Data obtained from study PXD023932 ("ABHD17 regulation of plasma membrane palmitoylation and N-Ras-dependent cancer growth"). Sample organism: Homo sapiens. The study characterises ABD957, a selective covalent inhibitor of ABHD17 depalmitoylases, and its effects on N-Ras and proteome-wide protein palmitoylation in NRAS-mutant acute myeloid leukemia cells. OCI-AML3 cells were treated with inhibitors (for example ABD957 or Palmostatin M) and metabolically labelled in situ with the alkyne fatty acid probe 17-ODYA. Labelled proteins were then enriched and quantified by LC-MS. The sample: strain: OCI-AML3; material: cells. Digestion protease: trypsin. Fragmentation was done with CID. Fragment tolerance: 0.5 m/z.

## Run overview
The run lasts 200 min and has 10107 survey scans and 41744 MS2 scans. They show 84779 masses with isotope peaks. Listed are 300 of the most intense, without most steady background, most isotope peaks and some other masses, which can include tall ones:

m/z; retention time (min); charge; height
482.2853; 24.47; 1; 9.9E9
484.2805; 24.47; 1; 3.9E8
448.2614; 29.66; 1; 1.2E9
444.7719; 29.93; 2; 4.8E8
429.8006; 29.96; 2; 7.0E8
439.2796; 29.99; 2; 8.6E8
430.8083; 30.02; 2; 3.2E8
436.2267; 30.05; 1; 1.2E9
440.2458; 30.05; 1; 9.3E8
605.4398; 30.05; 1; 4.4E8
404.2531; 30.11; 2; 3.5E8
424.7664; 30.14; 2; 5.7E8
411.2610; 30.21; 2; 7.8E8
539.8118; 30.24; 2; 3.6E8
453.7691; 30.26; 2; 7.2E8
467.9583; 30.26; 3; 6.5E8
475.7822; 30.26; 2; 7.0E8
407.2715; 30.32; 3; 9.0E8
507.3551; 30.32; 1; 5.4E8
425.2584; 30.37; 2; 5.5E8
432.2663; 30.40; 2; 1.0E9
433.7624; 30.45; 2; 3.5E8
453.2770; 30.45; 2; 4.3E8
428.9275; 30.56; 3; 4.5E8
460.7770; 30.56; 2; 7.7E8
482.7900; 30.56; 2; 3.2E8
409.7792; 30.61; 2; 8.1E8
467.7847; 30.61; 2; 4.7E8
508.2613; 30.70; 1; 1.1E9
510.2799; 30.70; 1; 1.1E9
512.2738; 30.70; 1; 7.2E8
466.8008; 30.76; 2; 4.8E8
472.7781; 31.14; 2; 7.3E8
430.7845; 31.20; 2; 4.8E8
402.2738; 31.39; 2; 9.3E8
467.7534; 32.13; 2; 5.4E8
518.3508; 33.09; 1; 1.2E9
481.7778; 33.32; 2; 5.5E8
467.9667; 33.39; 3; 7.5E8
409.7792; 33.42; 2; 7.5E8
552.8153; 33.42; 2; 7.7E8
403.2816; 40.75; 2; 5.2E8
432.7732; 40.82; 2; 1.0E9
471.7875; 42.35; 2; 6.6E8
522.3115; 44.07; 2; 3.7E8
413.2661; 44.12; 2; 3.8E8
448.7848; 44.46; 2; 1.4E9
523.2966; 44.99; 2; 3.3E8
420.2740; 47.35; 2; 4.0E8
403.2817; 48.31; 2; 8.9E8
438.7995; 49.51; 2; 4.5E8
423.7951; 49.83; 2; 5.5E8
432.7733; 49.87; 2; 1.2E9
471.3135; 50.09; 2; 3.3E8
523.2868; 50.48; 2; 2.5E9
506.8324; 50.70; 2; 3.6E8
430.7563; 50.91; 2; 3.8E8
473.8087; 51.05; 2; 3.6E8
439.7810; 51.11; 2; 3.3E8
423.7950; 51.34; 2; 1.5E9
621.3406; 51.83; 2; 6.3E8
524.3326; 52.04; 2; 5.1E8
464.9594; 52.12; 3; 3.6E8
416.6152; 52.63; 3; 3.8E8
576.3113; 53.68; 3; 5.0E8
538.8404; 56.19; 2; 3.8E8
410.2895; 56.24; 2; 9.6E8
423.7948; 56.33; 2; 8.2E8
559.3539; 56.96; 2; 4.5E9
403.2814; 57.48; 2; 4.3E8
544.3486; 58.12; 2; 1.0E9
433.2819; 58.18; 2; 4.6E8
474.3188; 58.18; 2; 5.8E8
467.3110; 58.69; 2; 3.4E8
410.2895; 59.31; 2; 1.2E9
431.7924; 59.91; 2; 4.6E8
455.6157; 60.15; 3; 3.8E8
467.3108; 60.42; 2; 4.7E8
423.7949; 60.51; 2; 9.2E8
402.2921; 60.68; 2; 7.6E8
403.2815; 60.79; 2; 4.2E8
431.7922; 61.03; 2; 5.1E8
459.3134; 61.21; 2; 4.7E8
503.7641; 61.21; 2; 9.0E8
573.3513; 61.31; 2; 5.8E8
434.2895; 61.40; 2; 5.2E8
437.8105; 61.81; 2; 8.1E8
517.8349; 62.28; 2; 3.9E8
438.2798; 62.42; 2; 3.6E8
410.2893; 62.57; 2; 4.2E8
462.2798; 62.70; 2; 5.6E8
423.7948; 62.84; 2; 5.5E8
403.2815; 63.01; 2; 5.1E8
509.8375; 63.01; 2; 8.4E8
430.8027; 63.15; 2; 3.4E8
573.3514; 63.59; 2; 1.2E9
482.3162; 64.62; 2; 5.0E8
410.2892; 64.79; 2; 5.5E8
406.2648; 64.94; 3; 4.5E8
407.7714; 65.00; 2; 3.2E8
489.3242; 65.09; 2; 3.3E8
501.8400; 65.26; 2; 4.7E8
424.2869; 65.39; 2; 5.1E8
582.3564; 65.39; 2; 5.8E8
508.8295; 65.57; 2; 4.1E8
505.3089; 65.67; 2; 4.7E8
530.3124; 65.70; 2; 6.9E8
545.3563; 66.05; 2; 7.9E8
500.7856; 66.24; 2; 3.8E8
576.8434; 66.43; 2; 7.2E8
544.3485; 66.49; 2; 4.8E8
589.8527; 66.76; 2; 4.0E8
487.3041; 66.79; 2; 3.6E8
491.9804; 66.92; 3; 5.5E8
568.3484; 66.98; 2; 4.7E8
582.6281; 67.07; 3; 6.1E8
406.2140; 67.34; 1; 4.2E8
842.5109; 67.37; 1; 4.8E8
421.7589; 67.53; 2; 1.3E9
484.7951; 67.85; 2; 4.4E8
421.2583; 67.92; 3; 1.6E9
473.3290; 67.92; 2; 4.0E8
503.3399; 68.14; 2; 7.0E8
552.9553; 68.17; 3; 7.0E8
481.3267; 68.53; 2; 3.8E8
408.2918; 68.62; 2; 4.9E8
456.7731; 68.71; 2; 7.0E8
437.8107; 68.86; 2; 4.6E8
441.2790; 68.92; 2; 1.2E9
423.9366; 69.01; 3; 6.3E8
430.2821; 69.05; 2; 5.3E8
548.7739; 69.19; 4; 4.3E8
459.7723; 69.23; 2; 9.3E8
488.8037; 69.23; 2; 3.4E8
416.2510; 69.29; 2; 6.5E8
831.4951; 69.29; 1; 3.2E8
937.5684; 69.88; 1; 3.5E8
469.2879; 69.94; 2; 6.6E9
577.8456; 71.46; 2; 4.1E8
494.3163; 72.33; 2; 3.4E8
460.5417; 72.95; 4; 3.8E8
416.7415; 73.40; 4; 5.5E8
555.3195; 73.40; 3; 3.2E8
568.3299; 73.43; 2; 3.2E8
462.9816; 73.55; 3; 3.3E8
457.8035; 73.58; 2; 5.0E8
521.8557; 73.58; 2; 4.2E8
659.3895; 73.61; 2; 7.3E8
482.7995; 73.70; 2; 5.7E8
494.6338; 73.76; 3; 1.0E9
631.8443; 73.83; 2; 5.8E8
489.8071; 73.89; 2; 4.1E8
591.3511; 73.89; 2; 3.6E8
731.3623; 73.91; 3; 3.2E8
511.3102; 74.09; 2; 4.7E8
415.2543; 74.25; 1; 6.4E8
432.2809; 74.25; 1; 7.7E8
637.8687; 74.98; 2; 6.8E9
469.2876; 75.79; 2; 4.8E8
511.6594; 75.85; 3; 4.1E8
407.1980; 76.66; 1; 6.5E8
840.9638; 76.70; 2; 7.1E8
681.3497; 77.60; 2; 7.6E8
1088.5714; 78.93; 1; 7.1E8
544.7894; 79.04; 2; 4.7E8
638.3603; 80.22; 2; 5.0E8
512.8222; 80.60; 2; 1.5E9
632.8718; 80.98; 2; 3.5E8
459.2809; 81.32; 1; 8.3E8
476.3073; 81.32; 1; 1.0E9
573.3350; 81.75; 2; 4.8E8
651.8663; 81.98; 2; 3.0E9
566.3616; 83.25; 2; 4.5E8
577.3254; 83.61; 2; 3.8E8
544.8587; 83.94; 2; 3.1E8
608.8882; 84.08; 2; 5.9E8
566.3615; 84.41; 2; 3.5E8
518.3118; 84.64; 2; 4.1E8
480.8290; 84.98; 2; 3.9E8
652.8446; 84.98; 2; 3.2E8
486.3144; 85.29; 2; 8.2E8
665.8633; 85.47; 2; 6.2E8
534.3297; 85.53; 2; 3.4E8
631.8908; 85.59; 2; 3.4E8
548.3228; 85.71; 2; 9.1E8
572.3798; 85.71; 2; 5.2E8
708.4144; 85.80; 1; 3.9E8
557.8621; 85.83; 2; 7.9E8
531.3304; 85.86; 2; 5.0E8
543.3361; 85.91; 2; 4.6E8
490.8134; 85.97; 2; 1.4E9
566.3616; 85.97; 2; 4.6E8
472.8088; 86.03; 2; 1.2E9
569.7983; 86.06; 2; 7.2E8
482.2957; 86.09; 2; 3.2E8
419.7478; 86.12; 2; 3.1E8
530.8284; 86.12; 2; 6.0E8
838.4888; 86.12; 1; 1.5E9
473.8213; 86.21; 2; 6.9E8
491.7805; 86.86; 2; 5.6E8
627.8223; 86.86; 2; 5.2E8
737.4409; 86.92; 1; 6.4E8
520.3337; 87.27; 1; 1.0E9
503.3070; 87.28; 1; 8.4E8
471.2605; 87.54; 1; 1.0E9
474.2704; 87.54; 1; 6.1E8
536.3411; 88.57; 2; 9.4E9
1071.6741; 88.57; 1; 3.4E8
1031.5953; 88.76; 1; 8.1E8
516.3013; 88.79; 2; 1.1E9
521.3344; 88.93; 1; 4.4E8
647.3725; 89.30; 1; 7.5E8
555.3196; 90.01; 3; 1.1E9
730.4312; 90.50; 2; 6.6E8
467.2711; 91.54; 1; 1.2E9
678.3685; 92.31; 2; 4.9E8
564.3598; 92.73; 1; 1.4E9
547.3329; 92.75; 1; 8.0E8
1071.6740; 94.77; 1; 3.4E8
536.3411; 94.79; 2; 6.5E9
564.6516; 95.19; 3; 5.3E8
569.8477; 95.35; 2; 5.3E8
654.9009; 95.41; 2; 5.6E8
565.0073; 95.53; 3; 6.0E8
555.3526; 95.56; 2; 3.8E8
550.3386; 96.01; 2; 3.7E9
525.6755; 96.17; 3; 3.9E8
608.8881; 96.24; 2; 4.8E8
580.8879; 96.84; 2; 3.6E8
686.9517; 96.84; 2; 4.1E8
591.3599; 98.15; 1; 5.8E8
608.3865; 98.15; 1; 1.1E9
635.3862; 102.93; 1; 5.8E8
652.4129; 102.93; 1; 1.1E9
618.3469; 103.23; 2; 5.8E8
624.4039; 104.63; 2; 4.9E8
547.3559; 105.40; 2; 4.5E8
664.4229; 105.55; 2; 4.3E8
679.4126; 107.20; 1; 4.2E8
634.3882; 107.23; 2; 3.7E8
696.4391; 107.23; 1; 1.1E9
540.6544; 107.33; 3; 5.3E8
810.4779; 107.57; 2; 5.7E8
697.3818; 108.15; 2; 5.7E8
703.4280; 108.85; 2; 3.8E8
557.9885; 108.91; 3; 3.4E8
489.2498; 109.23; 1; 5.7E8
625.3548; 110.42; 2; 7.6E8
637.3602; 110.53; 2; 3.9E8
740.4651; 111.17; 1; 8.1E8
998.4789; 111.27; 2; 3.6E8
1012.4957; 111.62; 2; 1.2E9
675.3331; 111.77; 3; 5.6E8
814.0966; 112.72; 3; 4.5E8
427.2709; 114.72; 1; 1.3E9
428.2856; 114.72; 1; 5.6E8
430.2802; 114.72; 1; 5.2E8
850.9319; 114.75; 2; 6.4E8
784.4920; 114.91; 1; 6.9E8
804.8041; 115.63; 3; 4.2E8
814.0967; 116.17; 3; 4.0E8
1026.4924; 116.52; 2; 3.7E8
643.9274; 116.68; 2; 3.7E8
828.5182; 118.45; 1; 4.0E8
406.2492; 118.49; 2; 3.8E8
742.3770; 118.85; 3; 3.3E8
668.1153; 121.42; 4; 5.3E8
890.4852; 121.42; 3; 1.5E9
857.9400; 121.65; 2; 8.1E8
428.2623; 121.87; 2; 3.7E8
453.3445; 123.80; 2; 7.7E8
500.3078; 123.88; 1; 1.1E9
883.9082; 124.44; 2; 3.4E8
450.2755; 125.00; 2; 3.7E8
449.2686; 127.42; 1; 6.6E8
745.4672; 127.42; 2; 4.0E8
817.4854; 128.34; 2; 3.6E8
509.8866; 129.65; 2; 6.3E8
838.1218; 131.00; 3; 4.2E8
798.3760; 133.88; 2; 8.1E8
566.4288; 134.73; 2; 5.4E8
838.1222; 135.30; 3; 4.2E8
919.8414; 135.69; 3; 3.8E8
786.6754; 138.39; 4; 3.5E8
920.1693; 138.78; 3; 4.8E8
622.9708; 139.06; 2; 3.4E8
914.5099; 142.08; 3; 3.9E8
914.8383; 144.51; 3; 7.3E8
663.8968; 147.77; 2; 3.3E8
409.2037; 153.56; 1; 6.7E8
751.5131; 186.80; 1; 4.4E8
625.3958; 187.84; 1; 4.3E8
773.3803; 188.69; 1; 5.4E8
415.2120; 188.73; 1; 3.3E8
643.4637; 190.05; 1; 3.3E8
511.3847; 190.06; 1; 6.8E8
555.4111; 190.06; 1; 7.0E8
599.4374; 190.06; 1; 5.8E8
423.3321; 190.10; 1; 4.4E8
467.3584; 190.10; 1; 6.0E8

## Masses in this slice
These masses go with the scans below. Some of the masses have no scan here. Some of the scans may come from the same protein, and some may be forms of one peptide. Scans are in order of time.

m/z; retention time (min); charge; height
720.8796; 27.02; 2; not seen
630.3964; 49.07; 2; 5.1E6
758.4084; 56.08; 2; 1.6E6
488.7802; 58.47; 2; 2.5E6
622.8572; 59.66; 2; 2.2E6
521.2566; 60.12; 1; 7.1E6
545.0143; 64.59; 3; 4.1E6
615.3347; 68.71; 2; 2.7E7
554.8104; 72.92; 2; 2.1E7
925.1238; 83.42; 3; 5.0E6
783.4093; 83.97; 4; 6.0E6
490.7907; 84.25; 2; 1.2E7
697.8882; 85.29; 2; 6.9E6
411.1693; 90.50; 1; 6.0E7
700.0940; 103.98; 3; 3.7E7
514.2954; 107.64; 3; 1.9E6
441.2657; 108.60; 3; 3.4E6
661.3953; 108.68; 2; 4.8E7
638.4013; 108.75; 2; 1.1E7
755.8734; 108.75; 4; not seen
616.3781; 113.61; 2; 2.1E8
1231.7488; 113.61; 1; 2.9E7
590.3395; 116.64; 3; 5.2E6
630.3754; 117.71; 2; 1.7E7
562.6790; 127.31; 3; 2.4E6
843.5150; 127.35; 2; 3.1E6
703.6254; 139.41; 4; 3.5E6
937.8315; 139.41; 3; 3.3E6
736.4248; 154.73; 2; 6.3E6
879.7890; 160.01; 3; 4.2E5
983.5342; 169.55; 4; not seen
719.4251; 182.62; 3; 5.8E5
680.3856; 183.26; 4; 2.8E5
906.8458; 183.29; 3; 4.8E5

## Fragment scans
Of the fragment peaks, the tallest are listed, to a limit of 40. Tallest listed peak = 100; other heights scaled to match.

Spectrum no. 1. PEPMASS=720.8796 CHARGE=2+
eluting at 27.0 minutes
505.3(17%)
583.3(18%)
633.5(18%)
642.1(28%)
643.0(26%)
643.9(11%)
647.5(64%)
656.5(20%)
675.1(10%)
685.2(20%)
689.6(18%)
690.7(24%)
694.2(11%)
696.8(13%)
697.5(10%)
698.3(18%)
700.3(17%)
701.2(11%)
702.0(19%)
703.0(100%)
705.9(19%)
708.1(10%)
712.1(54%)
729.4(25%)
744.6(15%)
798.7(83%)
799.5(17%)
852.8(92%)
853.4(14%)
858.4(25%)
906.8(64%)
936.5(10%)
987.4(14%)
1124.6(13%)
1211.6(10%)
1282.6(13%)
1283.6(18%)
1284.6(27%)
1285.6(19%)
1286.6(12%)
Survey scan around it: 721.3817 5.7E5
Match: (tmt)-SHEESHK(tmt)E [0.99]
Protein: Protein S100-A8 (S100A8, P05109)
Annotation:
y2: 505.3
b3: 583.3
y3: 642.1
b7²⁺: 647.5
b4-H2O: 694.2
prec-H2O²⁺: 712.1
y4: 729.4
b5: 799.5
y5: 858.4
b6: 936.5
y6: 987.4
y7: 1124.6

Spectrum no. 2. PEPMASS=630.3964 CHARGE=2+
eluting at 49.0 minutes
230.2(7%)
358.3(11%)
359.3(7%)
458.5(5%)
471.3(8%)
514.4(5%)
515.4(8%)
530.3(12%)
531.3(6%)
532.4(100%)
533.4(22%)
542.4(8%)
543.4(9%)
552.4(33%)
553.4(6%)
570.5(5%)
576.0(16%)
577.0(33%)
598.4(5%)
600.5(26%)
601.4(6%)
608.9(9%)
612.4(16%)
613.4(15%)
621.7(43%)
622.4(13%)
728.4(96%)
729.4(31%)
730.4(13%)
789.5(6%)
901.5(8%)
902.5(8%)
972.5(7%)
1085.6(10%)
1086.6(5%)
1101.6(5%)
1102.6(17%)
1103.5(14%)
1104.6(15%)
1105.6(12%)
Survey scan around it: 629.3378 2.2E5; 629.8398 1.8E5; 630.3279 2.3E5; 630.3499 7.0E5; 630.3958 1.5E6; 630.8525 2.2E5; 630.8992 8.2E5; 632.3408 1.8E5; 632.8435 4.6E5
Match: (tmt)-QIAADRK(tmt) [0.70]; (tmt)-QIADARK(tmt) [0.05]; none of these [0.25]
Annotation for the leading candidate:
b1: 358.3
b2: 471.3
y2-NH3: 515.4
y2: 532.4
y2+i: 533.4
b3: 542.4
prec-H2O²⁺: 621.7
prec-NH3²⁺: 622.4
b5: 728.4
b5+i: 729.4
y5: 789.5
y6: 902.5

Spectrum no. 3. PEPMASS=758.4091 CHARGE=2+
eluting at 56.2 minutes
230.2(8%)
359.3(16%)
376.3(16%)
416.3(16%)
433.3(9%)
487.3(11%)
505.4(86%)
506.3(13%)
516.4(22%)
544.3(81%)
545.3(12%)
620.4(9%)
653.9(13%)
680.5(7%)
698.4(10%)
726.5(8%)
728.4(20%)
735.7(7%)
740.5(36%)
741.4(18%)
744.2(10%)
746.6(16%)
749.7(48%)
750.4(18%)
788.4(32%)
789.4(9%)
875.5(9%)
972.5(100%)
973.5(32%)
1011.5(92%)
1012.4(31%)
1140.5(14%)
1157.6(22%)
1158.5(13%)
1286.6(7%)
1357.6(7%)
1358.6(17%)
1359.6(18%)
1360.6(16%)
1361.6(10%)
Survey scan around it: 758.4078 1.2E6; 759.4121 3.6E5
Match: (tmt)-EGQPSPADEK(tmt) [0.99]
Protein: Vacuolar protein sorting-associated protein 4B (VPS4B, O75351)
Annotation:
b1: 359.3
y1: 376.3
b2: 416.3
y2: 505.4
y2+i: 506.3
a3: 516.4
b3: 544.3
b3+i: 545.3
y3: 620.4
b5: 728.4
prec-H2O²⁺: 749.7
prec-NH3²⁺: 750.4
y5: 788.4
y5+i: 789.4
y6: 875.5
y7: 972.5
y7+i: 973.5
b8: 1011.5
b8+i: 1012.4
b9: 1140.5
y9: 1157.6
y9+i: 1158.5

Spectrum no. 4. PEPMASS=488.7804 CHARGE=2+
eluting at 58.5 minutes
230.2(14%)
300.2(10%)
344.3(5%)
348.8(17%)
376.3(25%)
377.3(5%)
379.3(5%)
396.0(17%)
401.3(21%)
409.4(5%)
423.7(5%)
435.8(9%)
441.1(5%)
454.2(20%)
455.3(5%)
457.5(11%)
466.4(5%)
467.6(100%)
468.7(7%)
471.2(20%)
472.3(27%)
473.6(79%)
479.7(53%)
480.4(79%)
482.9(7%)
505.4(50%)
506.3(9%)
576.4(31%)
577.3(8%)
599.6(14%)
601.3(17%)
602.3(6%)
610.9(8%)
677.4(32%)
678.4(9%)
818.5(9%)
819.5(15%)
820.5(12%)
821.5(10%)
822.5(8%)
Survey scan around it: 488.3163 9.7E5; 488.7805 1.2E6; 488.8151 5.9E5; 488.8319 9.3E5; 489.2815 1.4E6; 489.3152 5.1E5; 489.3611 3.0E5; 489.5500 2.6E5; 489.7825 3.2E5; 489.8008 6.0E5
Match: DALTAEK(tmt) [0.98]
Protein: Calcyclin-binding protein (CACYBP, Q9HB71)
Annotation:
b3: 300.2
y1: 376.3
y1+i: 377.3
y5²⁺: 396.0
b4: 401.3
b5-H2O: 454.2
b5: 472.3
prec-H2O²⁺: 479.7
y2: 505.4
y2+i: 506.3
y3: 576.4
y3+i: 577.3
b6: 601.3
b6+i: 602.3
y4: 677.4
y4+i: 678.4

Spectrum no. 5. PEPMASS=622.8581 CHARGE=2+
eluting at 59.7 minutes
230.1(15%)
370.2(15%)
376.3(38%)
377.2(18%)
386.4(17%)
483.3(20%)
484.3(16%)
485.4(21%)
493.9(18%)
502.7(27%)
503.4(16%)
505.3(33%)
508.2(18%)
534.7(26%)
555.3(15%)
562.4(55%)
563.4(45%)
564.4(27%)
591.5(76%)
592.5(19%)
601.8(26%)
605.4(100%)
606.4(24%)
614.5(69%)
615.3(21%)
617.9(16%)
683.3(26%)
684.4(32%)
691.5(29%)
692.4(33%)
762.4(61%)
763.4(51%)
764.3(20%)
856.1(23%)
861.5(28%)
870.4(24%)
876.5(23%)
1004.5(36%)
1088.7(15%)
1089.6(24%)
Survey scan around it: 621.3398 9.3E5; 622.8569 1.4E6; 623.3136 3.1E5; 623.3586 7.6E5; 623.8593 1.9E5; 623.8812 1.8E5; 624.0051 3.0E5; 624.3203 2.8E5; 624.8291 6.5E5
Match: IQQIAEGEK(tmt) [0.99]
Protein: Flotillin-2 (FLOT2, Q14254)
Annotation:
b3: 370.2
y1: 376.3
b4: 483.3
y2: 505.3
y3: 562.4
b6: 683.3
y4: 691.5
y5: 762.4

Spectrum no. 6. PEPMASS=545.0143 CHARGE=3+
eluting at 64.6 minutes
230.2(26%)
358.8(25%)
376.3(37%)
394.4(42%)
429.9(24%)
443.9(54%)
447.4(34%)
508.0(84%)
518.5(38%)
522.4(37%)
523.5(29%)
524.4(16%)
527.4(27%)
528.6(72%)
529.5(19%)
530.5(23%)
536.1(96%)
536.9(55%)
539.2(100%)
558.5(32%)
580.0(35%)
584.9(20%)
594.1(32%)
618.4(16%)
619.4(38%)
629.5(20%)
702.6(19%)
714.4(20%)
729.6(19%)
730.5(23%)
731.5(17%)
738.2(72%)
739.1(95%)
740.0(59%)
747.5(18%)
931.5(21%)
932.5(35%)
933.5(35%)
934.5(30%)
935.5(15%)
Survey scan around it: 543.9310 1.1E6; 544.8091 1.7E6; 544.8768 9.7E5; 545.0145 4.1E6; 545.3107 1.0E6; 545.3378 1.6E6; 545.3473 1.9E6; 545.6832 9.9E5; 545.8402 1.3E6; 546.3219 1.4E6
Match: (tmt)-K(tmt)EAVQTAAK(tmt) [0.99]
Protein: Aspartyl aminopeptidase (DNPEP, Q9ULA0)
Annotation:
b2²⁺: 358.8
y1: 376.3
b3²⁺: 394.4
b4²⁺: 443.9
y2: 447.4
b5²⁺: 508.0
y3: 518.5
prec-H2O³⁺: 539.2
b6²⁺: 558.5
b7-H2O²⁺: 584.9
b7²⁺: 594.1
y4: 619.4
b8²⁺: 629.5
y5-NH3: 730.5
y5: 747.5

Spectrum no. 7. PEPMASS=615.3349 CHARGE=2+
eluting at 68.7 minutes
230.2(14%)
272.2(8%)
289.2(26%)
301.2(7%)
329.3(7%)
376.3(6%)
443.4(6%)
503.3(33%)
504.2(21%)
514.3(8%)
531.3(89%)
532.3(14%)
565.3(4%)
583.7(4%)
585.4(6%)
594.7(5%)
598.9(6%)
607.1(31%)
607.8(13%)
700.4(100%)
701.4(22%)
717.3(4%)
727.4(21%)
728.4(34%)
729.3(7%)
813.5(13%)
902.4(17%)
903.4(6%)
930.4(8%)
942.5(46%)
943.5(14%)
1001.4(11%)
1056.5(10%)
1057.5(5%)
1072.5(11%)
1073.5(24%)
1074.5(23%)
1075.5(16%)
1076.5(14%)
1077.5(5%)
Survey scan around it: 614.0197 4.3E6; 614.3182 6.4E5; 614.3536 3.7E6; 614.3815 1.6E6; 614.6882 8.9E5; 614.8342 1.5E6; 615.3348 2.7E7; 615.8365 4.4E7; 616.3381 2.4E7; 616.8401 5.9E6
Match: no reliable match

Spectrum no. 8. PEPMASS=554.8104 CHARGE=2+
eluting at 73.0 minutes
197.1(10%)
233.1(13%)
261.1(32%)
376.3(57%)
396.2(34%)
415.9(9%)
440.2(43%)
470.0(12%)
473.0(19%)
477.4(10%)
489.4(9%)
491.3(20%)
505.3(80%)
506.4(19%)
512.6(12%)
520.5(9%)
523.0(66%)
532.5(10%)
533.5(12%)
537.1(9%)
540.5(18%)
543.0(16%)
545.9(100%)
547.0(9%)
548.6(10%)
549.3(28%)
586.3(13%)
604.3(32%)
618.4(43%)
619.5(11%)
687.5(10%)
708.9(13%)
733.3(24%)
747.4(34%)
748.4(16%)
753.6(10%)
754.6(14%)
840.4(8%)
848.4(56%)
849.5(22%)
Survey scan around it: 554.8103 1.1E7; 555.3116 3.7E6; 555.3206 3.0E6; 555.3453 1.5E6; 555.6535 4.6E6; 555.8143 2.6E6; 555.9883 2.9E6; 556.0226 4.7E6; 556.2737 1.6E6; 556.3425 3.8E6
Match: M(ox)LTELEK(tmt) [0.99]
Protein: Protein S100-A8 (S100A8, P05109)
Annotation:
a2: 233.1
b2: 261.1
y1: 376.3
b4: 491.3
y2: 505.3
y2+i: 506.4
prec-H2O²⁺: 545.9
b5-H2O: 586.3
b5: 604.3
y3: 618.4
y3+i: 619.5
b6: 733.3
y4: 747.4
y4+i: 748.4
y5: 848.4
y5+i: 849.5

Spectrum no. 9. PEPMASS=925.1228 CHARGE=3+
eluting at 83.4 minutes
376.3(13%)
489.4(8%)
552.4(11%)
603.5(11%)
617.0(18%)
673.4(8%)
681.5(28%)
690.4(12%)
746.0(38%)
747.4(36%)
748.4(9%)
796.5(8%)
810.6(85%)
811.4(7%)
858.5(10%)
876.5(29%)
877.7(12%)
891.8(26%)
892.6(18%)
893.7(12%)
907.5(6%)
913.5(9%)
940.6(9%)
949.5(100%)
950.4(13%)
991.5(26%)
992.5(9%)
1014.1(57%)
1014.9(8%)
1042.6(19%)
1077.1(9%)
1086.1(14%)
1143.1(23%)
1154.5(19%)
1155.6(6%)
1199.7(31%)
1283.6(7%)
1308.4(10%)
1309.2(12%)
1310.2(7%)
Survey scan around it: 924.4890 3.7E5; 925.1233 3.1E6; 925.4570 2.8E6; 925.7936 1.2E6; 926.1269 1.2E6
Match: (tmt)-K(tmt)EEEEEEEEYDEGSNLK(tmt) [0.99]
Protein: Malectin (MLEC, Q14165)
Annotation:
y1: 376.3
y2: 489.4
b5²⁺: 552.4
y3: 603.5
b6²⁺: 617.0
y4-NH3: 673.4
b7²⁺: 681.5
y4: 690.4
b8²⁺: 746.0
y5: 747.4
y5+i: 748.4
b9²⁺: 810.6
y6-H2O: 858.5
y6: 876.5
y6+i: 877.7
b10²⁺ or y13-NH3²⁺: 891.8
b11-H2O²⁺: 940.6
b11²⁺: 949.5
y7: 991.5
y7+i: 992.5
b12²⁺: 1014.1
b13²⁺: 1042.6
b14-H2O²⁺: 1077.1
b14²⁺: 1086.1
b15²⁺: 1143.1
y8: 1154.5
y8+i: 1155.6
b16²⁺: 1199.7
y9: 1283.6

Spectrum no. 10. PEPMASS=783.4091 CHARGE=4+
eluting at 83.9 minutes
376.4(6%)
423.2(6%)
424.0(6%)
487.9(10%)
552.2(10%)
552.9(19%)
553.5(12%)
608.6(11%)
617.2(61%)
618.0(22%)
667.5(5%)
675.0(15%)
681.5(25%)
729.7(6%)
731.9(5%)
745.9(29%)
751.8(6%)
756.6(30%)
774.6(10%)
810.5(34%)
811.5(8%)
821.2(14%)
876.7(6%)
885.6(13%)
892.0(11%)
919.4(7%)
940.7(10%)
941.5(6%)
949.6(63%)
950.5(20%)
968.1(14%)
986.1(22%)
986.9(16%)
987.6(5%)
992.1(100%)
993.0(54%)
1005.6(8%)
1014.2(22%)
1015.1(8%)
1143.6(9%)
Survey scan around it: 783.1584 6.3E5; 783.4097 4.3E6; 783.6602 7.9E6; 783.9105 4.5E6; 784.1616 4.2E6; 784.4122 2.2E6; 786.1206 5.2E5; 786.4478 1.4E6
Relative to scan 9, the neutral mass is about 357.26 Da heavier. The peaks in common include that scan's b5²⁺, b7²⁺, b8²⁺, b9²⁺, b11²⁺, b12²⁺ and y1.
Match: (tmt)-K(tmt)EEEEEEEEYDEGSNLK(tmt)K(tmt) [0.99]
Protein: Malectin (MLEC, Q14165)
Annotation:
y1: 376.4
b3²⁺: 423.2
b4²⁺: 487.9
b5²⁺: 552.2
b6²⁺ or y7²⁺: 617.2
y8²⁺: 675.0
b7²⁺: 681.5
b8²⁺: 745.9
y9²⁺: 756.6
b9²⁺: 810.5
y10²⁺: 821.2
y11-H2O²⁺: 876.7
y11²⁺: 885.6
b10²⁺: 892.0
b17³⁺: 919.4
b11²⁺: 949.6
b12²⁺: 1014.2

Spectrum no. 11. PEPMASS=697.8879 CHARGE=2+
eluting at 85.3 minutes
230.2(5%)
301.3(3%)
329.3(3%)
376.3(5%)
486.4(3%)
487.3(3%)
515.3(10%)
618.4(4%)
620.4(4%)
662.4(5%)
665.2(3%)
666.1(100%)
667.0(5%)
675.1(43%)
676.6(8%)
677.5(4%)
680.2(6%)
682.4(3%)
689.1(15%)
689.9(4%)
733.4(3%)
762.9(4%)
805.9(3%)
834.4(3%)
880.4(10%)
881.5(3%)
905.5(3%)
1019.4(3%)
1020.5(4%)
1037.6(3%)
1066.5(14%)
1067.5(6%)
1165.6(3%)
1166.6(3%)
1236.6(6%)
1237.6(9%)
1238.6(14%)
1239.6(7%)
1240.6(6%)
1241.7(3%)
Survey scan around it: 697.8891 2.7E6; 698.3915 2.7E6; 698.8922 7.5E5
Match: (tmt)-VGEFS(fo)GANK(tmt) [0.90]
Protein: Thioredoxin (TXN, P10599)
Annotation:
a1: 301.3
b1: 329.3
y1: 376.3
b3: 515.3
y4: 618.4
b4: 662.4
prec-H2O²⁺: 689.1
y5: 733.4
b6: 834.4
y6: 880.4
y6+i: 881.5
b7: 905.5
b8: 1019.4
y8: 1066.5
y8+i: 1067.5

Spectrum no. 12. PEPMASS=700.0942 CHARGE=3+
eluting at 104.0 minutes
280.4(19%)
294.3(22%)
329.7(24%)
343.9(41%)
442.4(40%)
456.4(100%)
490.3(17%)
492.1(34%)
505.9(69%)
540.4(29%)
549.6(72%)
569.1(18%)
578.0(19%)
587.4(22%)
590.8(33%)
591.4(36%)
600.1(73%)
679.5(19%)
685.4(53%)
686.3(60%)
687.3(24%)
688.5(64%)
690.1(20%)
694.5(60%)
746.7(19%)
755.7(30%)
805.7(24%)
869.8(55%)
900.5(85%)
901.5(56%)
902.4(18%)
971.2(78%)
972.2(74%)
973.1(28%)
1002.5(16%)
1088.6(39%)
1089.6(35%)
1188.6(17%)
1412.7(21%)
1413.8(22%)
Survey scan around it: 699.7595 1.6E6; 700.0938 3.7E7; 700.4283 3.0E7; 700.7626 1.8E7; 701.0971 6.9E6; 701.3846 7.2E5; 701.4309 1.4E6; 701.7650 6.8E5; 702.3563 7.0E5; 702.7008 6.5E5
Match: (tmt)-K(tmt)VPQVSTPTLVEVSR [0.99]
Protein: Albumin (ALB, P02769, Bos taurus), a common contaminant
Annotation:
b1²⁺: 294.3
b2²⁺: 343.9
b4²⁺: 456.4
y4: 490.3
b5²⁺: 505.9
b6-H2O²⁺: 540.4
b6²⁺: 549.6
b1: 587.4
b7²⁺: 600.1
b2: 686.3
b2+i: 687.3
b9-H2O²⁺: 690.1
prec-H2O³⁺: 694.5
b10-H2O²⁺: 746.7
b10²⁺ or a3: 755.7
b12²⁺: 869.8
y8: 900.5
y8+i: 901.5
y10: 1088.6
y13: 1412.7
y13+i: 1413.8

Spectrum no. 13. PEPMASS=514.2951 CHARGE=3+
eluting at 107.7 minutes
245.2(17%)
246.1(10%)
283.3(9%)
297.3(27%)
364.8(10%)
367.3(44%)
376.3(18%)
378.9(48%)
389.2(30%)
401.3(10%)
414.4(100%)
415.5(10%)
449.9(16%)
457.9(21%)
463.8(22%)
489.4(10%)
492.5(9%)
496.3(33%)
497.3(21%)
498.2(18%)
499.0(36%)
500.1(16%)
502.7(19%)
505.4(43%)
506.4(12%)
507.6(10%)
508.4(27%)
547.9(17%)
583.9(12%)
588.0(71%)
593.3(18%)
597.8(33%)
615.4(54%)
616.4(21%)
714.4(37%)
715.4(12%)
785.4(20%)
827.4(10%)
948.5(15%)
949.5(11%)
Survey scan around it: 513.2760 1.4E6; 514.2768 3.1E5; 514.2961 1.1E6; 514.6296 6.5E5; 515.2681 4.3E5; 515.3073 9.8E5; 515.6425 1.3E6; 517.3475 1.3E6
Match: (tmt)-HPEYAVS(fo)VLLR [0.90]
Protein: Albumin (ALB, P02769, Bos taurus), a common contaminant
Annotation:
b3²⁺: 297.3
b1: 367.3
b4²⁺: 378.9
y3: 401.3
b5²⁺: 414.4
b6²⁺: 463.8
prec-H2O³⁺: 508.4
y10²⁺: 588.0
b3: 593.3
y5: 615.4
y5+i: 616.4
y6: 714.4
y6+i: 715.4
y7: 785.4
b5: 827.4
y8: 948.5
y8+i: 949.5

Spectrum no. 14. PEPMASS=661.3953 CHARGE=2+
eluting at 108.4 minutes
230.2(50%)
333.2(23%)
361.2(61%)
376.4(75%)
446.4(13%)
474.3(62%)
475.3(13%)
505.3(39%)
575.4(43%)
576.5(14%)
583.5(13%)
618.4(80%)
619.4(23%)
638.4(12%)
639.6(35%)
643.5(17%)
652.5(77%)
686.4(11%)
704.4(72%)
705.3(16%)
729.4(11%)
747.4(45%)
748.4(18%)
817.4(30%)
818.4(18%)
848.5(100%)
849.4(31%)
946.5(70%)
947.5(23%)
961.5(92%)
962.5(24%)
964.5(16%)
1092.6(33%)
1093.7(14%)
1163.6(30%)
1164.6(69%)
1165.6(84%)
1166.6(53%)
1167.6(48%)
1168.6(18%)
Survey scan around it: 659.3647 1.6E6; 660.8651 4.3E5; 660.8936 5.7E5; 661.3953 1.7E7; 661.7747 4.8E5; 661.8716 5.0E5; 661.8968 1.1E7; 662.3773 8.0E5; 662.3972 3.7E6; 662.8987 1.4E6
Relative to scan 8, the neutral mass is about 213.17 Da heavier. Recurring here: scan 8's y1, y2, y3, y4 and y5. Moved by the same mass: that scan's b2 to 474.3, b4 to 704.4, b5 to 817.4, b6 to 946.5.
Match: (tmt)-MLTELEK(tmt) [0.99]
Protein: Protein S100-A8 (S100A8, P05109)
Annotation:
a1: 333.2
b1: 361.2
y1: 376.4
a2: 446.4
b2: 474.3
b2+i: 475.3
y2: 505.3
b3: 575.4
b3+i: 576.5
y3: 618.4
y3+i: 619.4
prec-H2O²⁺: 652.5
b4-H2O: 686.4
b4: 704.4
b4+i: 705.3
y4-H2O: 729.4
y4: 747.4
y4+i: 748.4
b5: 817.4
b5+i: 818.4
y5: 848.5
y5+i: 849.4
b6: 946.5
b6+i: 947.5
y6: 961.5
y6+i: 962.5

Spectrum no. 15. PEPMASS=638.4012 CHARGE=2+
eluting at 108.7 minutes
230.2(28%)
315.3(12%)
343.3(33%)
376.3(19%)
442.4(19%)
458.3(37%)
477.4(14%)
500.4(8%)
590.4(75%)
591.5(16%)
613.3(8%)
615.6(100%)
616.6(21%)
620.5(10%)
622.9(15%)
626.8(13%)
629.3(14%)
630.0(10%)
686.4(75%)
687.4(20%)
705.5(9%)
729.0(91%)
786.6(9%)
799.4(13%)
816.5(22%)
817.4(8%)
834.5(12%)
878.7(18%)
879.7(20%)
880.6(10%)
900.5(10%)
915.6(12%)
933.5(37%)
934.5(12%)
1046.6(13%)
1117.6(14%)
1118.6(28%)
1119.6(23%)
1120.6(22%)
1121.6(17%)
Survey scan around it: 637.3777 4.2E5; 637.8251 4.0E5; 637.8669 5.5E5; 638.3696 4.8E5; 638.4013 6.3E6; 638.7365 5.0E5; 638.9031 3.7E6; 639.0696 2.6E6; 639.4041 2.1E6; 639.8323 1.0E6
Match: (tmt)-LVT(fo)DLTK(tmt) [0.90]
Protein: Albumin (ALB, P02769, Bos taurus), a common contaminant
Annotation:
a1: 315.3
b1: 343.3
y1: 376.3
b2: 442.4
y6-H2O²⁺: 458.3
y2: 477.4
y3: 590.4
y3+i: 591.5
prec-H2O²⁺: 629.3
b4: 686.4
y4: 705.5
b5: 799.4
y5-H2O: 816.5
y5: 834.5
b6: 900.5
y6-H2O: 915.6
y6: 933.5
y6+i: 934.5

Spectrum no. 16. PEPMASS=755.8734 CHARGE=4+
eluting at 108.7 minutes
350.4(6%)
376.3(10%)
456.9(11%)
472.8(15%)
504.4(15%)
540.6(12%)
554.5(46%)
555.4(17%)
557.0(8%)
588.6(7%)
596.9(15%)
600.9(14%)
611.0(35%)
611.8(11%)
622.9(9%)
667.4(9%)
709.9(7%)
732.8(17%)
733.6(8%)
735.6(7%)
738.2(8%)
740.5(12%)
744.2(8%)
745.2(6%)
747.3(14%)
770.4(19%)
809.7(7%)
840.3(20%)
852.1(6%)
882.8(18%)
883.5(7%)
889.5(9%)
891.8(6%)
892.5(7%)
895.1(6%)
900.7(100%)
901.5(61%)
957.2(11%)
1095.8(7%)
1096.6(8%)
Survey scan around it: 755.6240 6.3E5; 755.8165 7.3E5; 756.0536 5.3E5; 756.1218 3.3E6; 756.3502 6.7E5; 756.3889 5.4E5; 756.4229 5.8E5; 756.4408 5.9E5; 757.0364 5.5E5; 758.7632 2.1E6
Match: (tmt)-SMNHMNYLPSQEDMPHNQFIK(tmt) with an M+1 precursor [0.98]
Protein: Lysosomal-associated transmembrane protein 5 (LAPTM5, Q13571)
Annotation:
b4²⁺: 350.4
y1: 376.3
b6²⁺: 472.8
b7²⁺: 554.5
y7²⁺: 557.0
y13³⁺: 600.9
b8²⁺: 611.0
y10-H2O²⁺: 735.6
y13²⁺: 900.7
y14²⁺: 957.2

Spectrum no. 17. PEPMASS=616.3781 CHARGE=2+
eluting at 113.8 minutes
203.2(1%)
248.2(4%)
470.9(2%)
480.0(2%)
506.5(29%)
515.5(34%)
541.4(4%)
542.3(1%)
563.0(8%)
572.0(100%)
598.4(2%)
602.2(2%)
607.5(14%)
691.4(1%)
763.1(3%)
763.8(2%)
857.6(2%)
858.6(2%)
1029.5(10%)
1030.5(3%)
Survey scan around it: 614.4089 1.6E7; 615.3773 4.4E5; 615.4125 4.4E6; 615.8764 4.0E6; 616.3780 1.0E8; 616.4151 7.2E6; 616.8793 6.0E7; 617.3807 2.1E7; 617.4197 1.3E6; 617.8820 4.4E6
Match: (tmt)-LVVSTQTALA [0.90]
Protein: Albumin (ALB, P02769, Bos taurus), a common contaminant
Annotation:
y2: 203.2
b3: 541.4
b3+i: 542.3
prec-H2O²⁺: 607.5
b6: 857.6
b8: 1029.5
b8+i: 1030.5

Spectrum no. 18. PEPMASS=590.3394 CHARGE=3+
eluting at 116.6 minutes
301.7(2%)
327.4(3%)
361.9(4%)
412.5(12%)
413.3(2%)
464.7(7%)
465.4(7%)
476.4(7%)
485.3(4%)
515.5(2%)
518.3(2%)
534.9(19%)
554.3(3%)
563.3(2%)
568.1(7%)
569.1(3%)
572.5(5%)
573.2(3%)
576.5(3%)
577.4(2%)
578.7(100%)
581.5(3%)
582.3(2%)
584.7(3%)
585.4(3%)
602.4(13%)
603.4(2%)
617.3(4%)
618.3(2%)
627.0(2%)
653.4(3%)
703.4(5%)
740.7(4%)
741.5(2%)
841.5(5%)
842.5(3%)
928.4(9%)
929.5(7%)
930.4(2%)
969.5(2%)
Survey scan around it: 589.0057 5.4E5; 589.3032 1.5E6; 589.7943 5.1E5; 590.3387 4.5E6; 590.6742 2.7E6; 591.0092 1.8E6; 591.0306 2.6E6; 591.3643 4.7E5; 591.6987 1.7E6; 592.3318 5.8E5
Match: (tmt)-VPQVSTPTLVEVS(fo)R [0.35]; none of these [0.65]
Protein: Albumin (ALB, P02769, Bos taurus), a common contaminant, if the peptide is right
Annotation:
y8²⁺: 464.7
y9²⁺: 515.5
y4: 518.3
b3: 554.3
y5: 617.3
y5+i: 618.3
b4: 653.4
b6: 841.5
b6+i: 842.5
y8: 928.4
y8+i: 929.5

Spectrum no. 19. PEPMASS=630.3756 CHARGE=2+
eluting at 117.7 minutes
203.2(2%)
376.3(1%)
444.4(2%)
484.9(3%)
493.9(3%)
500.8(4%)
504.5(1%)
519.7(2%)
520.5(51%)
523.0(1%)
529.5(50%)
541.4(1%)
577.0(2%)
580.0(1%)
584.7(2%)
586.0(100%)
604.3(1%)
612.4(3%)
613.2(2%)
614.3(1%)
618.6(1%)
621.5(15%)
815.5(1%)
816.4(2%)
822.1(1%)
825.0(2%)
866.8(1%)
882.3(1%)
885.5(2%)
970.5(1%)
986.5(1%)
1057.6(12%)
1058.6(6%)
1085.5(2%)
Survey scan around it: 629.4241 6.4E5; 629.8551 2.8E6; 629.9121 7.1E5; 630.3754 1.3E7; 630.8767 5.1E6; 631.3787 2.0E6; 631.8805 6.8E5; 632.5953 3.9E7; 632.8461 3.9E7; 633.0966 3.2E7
Match: (tmt)-LVVS(fo)TQTALA [0.65]; (tmt)-LVVST(fo)QTALA [0.20]; none of these [0.15]
Protein: Albumin (ALB, P02769, Bos taurus), a common contaminant
Annotation for the leading candidate:
prec-H2O²⁺: 621.5
b6: 885.5
b7: 986.5
b8: 1057.6
b8+i: 1058.6

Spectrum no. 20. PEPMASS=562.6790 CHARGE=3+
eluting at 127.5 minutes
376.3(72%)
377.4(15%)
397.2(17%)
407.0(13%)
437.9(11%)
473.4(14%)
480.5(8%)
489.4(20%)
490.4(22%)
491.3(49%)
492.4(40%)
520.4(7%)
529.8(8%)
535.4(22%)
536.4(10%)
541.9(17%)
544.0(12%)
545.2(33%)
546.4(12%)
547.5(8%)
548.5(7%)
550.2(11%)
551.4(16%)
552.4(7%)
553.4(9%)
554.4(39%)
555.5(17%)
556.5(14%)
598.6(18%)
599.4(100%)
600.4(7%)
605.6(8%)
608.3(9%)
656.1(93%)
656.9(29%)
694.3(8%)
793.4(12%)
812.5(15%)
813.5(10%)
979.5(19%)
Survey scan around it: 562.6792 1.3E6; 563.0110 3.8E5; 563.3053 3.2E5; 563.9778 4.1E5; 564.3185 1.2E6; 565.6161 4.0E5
Match: (tmt)-LEQLVQEQLK(tmt) [0.99]
Protein: Bcl-2-like protein 12 (BCL2L12, Q9HB09)
Annotation:
y1: 376.3
y1+i: 377.4
b5²⁺: 407.0
y5²⁺: 437.9
y2: 489.4
y7²⁺: 544.0
b8²⁺ or y3-H2O: 599.4
y8²⁺: 608.3
b9²⁺: 656.1
b5: 812.5

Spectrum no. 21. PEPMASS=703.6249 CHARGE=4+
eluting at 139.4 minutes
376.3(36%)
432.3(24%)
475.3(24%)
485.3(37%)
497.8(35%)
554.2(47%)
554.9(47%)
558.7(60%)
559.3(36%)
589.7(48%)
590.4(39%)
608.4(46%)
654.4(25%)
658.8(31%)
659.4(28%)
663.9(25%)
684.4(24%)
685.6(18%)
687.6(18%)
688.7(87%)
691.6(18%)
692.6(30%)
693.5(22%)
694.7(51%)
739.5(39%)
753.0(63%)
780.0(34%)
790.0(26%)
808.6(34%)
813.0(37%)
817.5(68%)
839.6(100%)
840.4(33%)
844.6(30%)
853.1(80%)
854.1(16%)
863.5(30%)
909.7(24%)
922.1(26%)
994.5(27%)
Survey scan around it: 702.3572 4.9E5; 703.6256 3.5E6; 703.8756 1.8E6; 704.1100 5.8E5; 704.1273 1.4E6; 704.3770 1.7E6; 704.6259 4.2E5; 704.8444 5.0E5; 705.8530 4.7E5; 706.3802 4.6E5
Match: (tmt)-AITYNAMLAETSTVFHQNDVK(tmt) [0.99]
Protein: Transmembrane protein 70, mitochondrial (TMEM70, Q9BUB7)
Annotation:
y1: 376.3
b6²⁺: 432.3
y2: 475.3
y3: 590.4
b10²⁺: 654.4
y11²⁺: 753.0
b13-H2O²⁺: 790.0
y12²⁺: 817.5
b14-H2O²⁺: 839.6
y13²⁺: 853.1
b6: 863.5
y14²⁺: 909.7
b15²⁺: 922.1
b7: 994.5

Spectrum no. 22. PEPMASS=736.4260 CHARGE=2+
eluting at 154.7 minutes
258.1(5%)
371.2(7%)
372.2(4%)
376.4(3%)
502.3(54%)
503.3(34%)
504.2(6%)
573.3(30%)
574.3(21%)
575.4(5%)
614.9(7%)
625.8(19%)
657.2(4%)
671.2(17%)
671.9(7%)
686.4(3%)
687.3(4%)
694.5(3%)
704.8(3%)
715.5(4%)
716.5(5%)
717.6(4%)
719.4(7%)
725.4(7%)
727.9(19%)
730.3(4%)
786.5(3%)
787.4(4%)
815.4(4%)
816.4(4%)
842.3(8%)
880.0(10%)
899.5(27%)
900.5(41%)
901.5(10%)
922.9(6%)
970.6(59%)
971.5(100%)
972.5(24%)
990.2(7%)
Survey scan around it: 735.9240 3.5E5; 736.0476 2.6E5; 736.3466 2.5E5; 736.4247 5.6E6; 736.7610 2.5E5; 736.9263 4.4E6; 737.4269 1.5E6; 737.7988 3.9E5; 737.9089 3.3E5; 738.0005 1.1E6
Match: (tmt)-INSIEIAPC(cam)LL [0.90]
Protein: Large ribosomal subunit protein bL21m (MRPL21, Q7Z2W9)
Annotation:
y4: 502.3
y5: 573.3
b4: 657.2
y6: 686.4
b5: 786.5
y7: 815.4
b6: 899.5
b7: 970.6

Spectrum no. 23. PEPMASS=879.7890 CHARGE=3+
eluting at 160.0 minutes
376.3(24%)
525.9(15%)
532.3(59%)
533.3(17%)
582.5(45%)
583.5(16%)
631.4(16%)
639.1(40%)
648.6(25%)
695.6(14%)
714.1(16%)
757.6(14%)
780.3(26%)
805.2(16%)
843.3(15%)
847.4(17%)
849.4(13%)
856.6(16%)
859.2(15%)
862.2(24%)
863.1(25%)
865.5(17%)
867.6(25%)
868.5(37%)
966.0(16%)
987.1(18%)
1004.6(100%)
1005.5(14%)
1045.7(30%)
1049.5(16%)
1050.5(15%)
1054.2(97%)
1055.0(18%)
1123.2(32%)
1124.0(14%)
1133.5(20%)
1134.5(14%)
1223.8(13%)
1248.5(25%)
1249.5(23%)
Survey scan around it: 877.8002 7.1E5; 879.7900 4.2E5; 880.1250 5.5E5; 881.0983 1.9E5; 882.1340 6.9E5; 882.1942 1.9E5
Match: (tmt)-ATDYPC(cam)LLILDPQNEFETLR [0.60]; none of these [0.40]
Protein: TBC1 domain family member 13 (TBC1D13, Q9NVG8), if the peptide is right
Annotation:
b8²⁺: 582.5
b9²⁺: 639.1
b10²⁺: 695.6
b13-H2O²⁺: 856.6
b13²⁺: 865.5
b15²⁺: 987.1
y9: 1133.5
y9+i: 1134.5
y10: 1248.5
y10+i: 1249.5

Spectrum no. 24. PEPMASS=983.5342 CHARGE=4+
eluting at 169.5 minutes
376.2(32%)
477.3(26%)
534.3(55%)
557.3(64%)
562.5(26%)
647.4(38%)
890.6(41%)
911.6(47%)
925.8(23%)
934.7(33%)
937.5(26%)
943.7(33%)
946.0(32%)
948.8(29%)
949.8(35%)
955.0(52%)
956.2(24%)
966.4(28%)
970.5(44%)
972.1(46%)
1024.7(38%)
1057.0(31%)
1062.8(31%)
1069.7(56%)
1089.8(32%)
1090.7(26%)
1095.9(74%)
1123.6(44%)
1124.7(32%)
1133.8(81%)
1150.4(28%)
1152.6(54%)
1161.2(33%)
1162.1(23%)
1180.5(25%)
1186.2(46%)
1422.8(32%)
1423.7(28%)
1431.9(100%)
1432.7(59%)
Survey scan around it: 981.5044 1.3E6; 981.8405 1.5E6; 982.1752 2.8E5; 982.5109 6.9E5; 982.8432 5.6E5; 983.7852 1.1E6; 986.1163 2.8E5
Match: (tmt)-DLVPTGVLVTNGDYDQEQFADNQIPLLVIGTK(tmt) [0.90]
Protein: Rab-like protein 3 (RABL3, Q5HYI8)
Annotation:
y1: 376.2
y2: 477.3
y3: 534.3
b3: 557.3
b9²⁺: 562.5
y4: 647.4
b7: 911.6
y15²⁺: 943.7
b8: 1024.7
y8: 1069.7
b9: 1123.6
b9+i: 1124.7
b19²⁺: 1161.2
b24-H2O²⁺: 1422.8
b24²⁺: 1431.9

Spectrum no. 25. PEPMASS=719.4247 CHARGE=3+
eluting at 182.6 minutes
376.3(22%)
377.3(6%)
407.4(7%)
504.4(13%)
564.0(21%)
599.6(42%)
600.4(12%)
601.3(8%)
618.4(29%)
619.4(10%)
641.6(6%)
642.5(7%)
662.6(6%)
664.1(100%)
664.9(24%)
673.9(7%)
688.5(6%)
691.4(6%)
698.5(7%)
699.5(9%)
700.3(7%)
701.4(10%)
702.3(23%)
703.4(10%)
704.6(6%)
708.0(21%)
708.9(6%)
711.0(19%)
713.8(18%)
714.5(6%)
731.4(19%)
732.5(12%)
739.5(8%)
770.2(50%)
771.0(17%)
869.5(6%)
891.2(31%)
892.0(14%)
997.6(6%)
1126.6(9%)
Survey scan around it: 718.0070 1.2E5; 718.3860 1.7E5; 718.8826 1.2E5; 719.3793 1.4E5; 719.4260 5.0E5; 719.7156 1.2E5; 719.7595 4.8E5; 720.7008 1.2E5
Match: (tmt)-LVALLEEEAEVINQK(tmt) [0.99]
Protein: Bcl-2-like protein 12 (BCL2L12, Q9HB09)
Annotation:
y1: 376.3
y1+i: 377.3
y2: 504.4
b8²⁺: 564.0
b9²⁺: 599.6
y3: 618.4
y3+i: 619.4
b10²⁺: 664.1
y4: 731.4
b5: 739.5
b12²⁺: 770.2
b14²⁺: 891.2
b7: 997.6
b8: 1126.6

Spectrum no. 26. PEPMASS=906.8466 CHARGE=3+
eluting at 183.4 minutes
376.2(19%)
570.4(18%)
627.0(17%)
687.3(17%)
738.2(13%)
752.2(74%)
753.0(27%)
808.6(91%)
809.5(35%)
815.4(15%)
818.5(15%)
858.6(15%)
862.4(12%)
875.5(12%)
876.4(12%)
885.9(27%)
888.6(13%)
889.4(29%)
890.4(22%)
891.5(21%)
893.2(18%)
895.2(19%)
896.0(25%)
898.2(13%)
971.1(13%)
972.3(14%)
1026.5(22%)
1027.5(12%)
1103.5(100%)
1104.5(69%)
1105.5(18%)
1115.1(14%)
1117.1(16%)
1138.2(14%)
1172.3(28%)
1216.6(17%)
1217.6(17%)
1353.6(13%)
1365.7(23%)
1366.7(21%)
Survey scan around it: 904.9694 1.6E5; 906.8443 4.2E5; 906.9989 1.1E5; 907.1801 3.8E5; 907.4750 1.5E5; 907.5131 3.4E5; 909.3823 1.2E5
Match: (tmt)-AADAEPLEIILHLPLLC(cam)EDK(tmt) [0.90]
Protein: NHP2-like protein 1 (SNU13, P55769)
Annotation:
y1: 376.2
b9²⁺: 570.4
b10²⁺: 627.0
b5: 687.3
b12²⁺: 752.2
b13²⁺: 808.6
b8: 1026.5
b8+i: 1027.5
y7: 1103.5
y7+i: 1104.5
y17²⁺: 1117.1
b19²⁺: 1172.3
y8: 1216.6
y9: 1353.6
b11: 1365.7
b11+i: 1366.7

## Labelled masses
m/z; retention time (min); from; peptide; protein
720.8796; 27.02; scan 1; (tmt)-SHEESHK(tmt)E; S100A8
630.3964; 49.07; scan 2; (tmt)-QIAADRK(tmt) (uncertain); -
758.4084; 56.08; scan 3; (tmt)-EGQPSPADEK(tmt); VPS4B
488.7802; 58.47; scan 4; DALTAEK(tmt); CACYBP
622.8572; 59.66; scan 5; IQQIAEGEK(tmt); FLOT2
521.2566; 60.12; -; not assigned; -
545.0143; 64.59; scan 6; (tmt)-K(tmt)EAVQTAAK(tmt); DNPEP
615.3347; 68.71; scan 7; not assigned; -
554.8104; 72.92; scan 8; M(ox)LTELEK(tmt); S100A8
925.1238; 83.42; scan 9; (tmt)-K(tmt)EEEEEEEEYDEGSNLK(tmt); MLEC
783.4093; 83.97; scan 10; (tmt)-K(tmt)EEEEEEEEYDEGSNLK(tmt)K(tmt); MLEC
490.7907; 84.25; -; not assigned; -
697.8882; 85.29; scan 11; (tmt)-VGEFS(fo)GANK(tmt); TXN
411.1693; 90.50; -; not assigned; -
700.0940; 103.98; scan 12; (tmt)-K(tmt)VPQVSTPTLVEVSR; ALB of Bos taurus, a contaminant
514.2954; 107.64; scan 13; (tmt)-HPEYAVS(fo)VLLR; ALB of Bos taurus, a contaminant
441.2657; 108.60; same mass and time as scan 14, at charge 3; (tmt)-MLTELEK(tmt); S100A8
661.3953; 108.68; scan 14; (tmt)-MLTELEK(tmt); S100A8
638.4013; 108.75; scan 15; (tmt)-LVT(fo)DLTK(tmt); ALB of Bos taurus, a contaminant
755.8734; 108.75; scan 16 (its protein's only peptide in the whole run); (tmt)-SMNHMNYLPSQEDMPHNQFIK(tmt) with an M+1 precursor; LAPTM5 (rests on one peptide)
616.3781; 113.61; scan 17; (tmt)-LVVSTQTALA; ALB of Bos taurus, a contaminant
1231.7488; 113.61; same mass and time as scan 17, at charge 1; (tmt)-LVVSTQTALA; ALB of Bos taurus, a contaminant
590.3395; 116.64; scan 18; (tmt)-VPQVSTPTLVEVS(fo)R (only a guess); ALB of Bos taurus, a contaminant, if the peptide is right
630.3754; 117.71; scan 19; (tmt)-LVVS(fo)TQTALA (site uncertain); ALB of Bos taurus, a contaminant
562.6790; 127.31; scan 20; (tmt)-LEQLVQEQLK(tmt); BCL2L12
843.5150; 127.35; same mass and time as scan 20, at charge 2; (tmt)-LEQLVQEQLK(tmt); BCL2L12
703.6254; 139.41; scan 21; (tmt)-AITYNAMLAETSTVFHQNDVK(tmt); TMEM70
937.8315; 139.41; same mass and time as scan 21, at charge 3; (tmt)-AITYNAMLAETSTVFHQNDVK(tmt); TMEM70
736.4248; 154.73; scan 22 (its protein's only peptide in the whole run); (tmt)-INSIEIAPC(cam)LL; MRPL21 (rests on one peptide)
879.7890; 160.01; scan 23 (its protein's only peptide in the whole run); (tmt)-ATDYPC(cam)LLILDPQNEFETLR (uncertain); TBC1D13, if the peptide is right (rests on one peptide)
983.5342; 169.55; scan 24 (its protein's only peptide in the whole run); (tmt)-DLVPTGVLVTNGDYDQEQFADNQIPLLVIGTK(tmt); RABL3 (rests on one peptide)
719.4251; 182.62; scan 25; (tmt)-LVALLEEEAEVINQK(tmt); BCL2L12
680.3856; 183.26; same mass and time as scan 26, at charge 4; (tmt)-AADAEPLEIILHLPLLC(cam)EDK(tmt); SNU13
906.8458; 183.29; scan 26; (tmt)-AADAEPLEIILHLPLLC(cam)EDK(tmt); SNU13

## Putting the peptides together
- Scans 1, 8 and 14: 2 peptides of Protein S100-A8 (S100A8, P05109). These scans cover residues 1-7 and 86-93 of its 93 residues.
- Scans 9 and 10: 2 peptides of Malectin (MLEC, Q14165). These scans cover residues 230-247 of its 292 residues.
- Scans 12, 13, 15, 17 and 19: 4 peptides of Albumin (ALB, P02769, Bos taurus), a common contaminant. These scans cover residues 257-263, 361-371, 437-451 and 598-607 of its 607 residues. Scan 18 may belong here too.
- Scans 20 and 25: 2 peptides of Bcl-2-like protein 12 (BCL2L12, Q9HB09). These scans cover residues 98-107 and 129-143 of its 250 residues.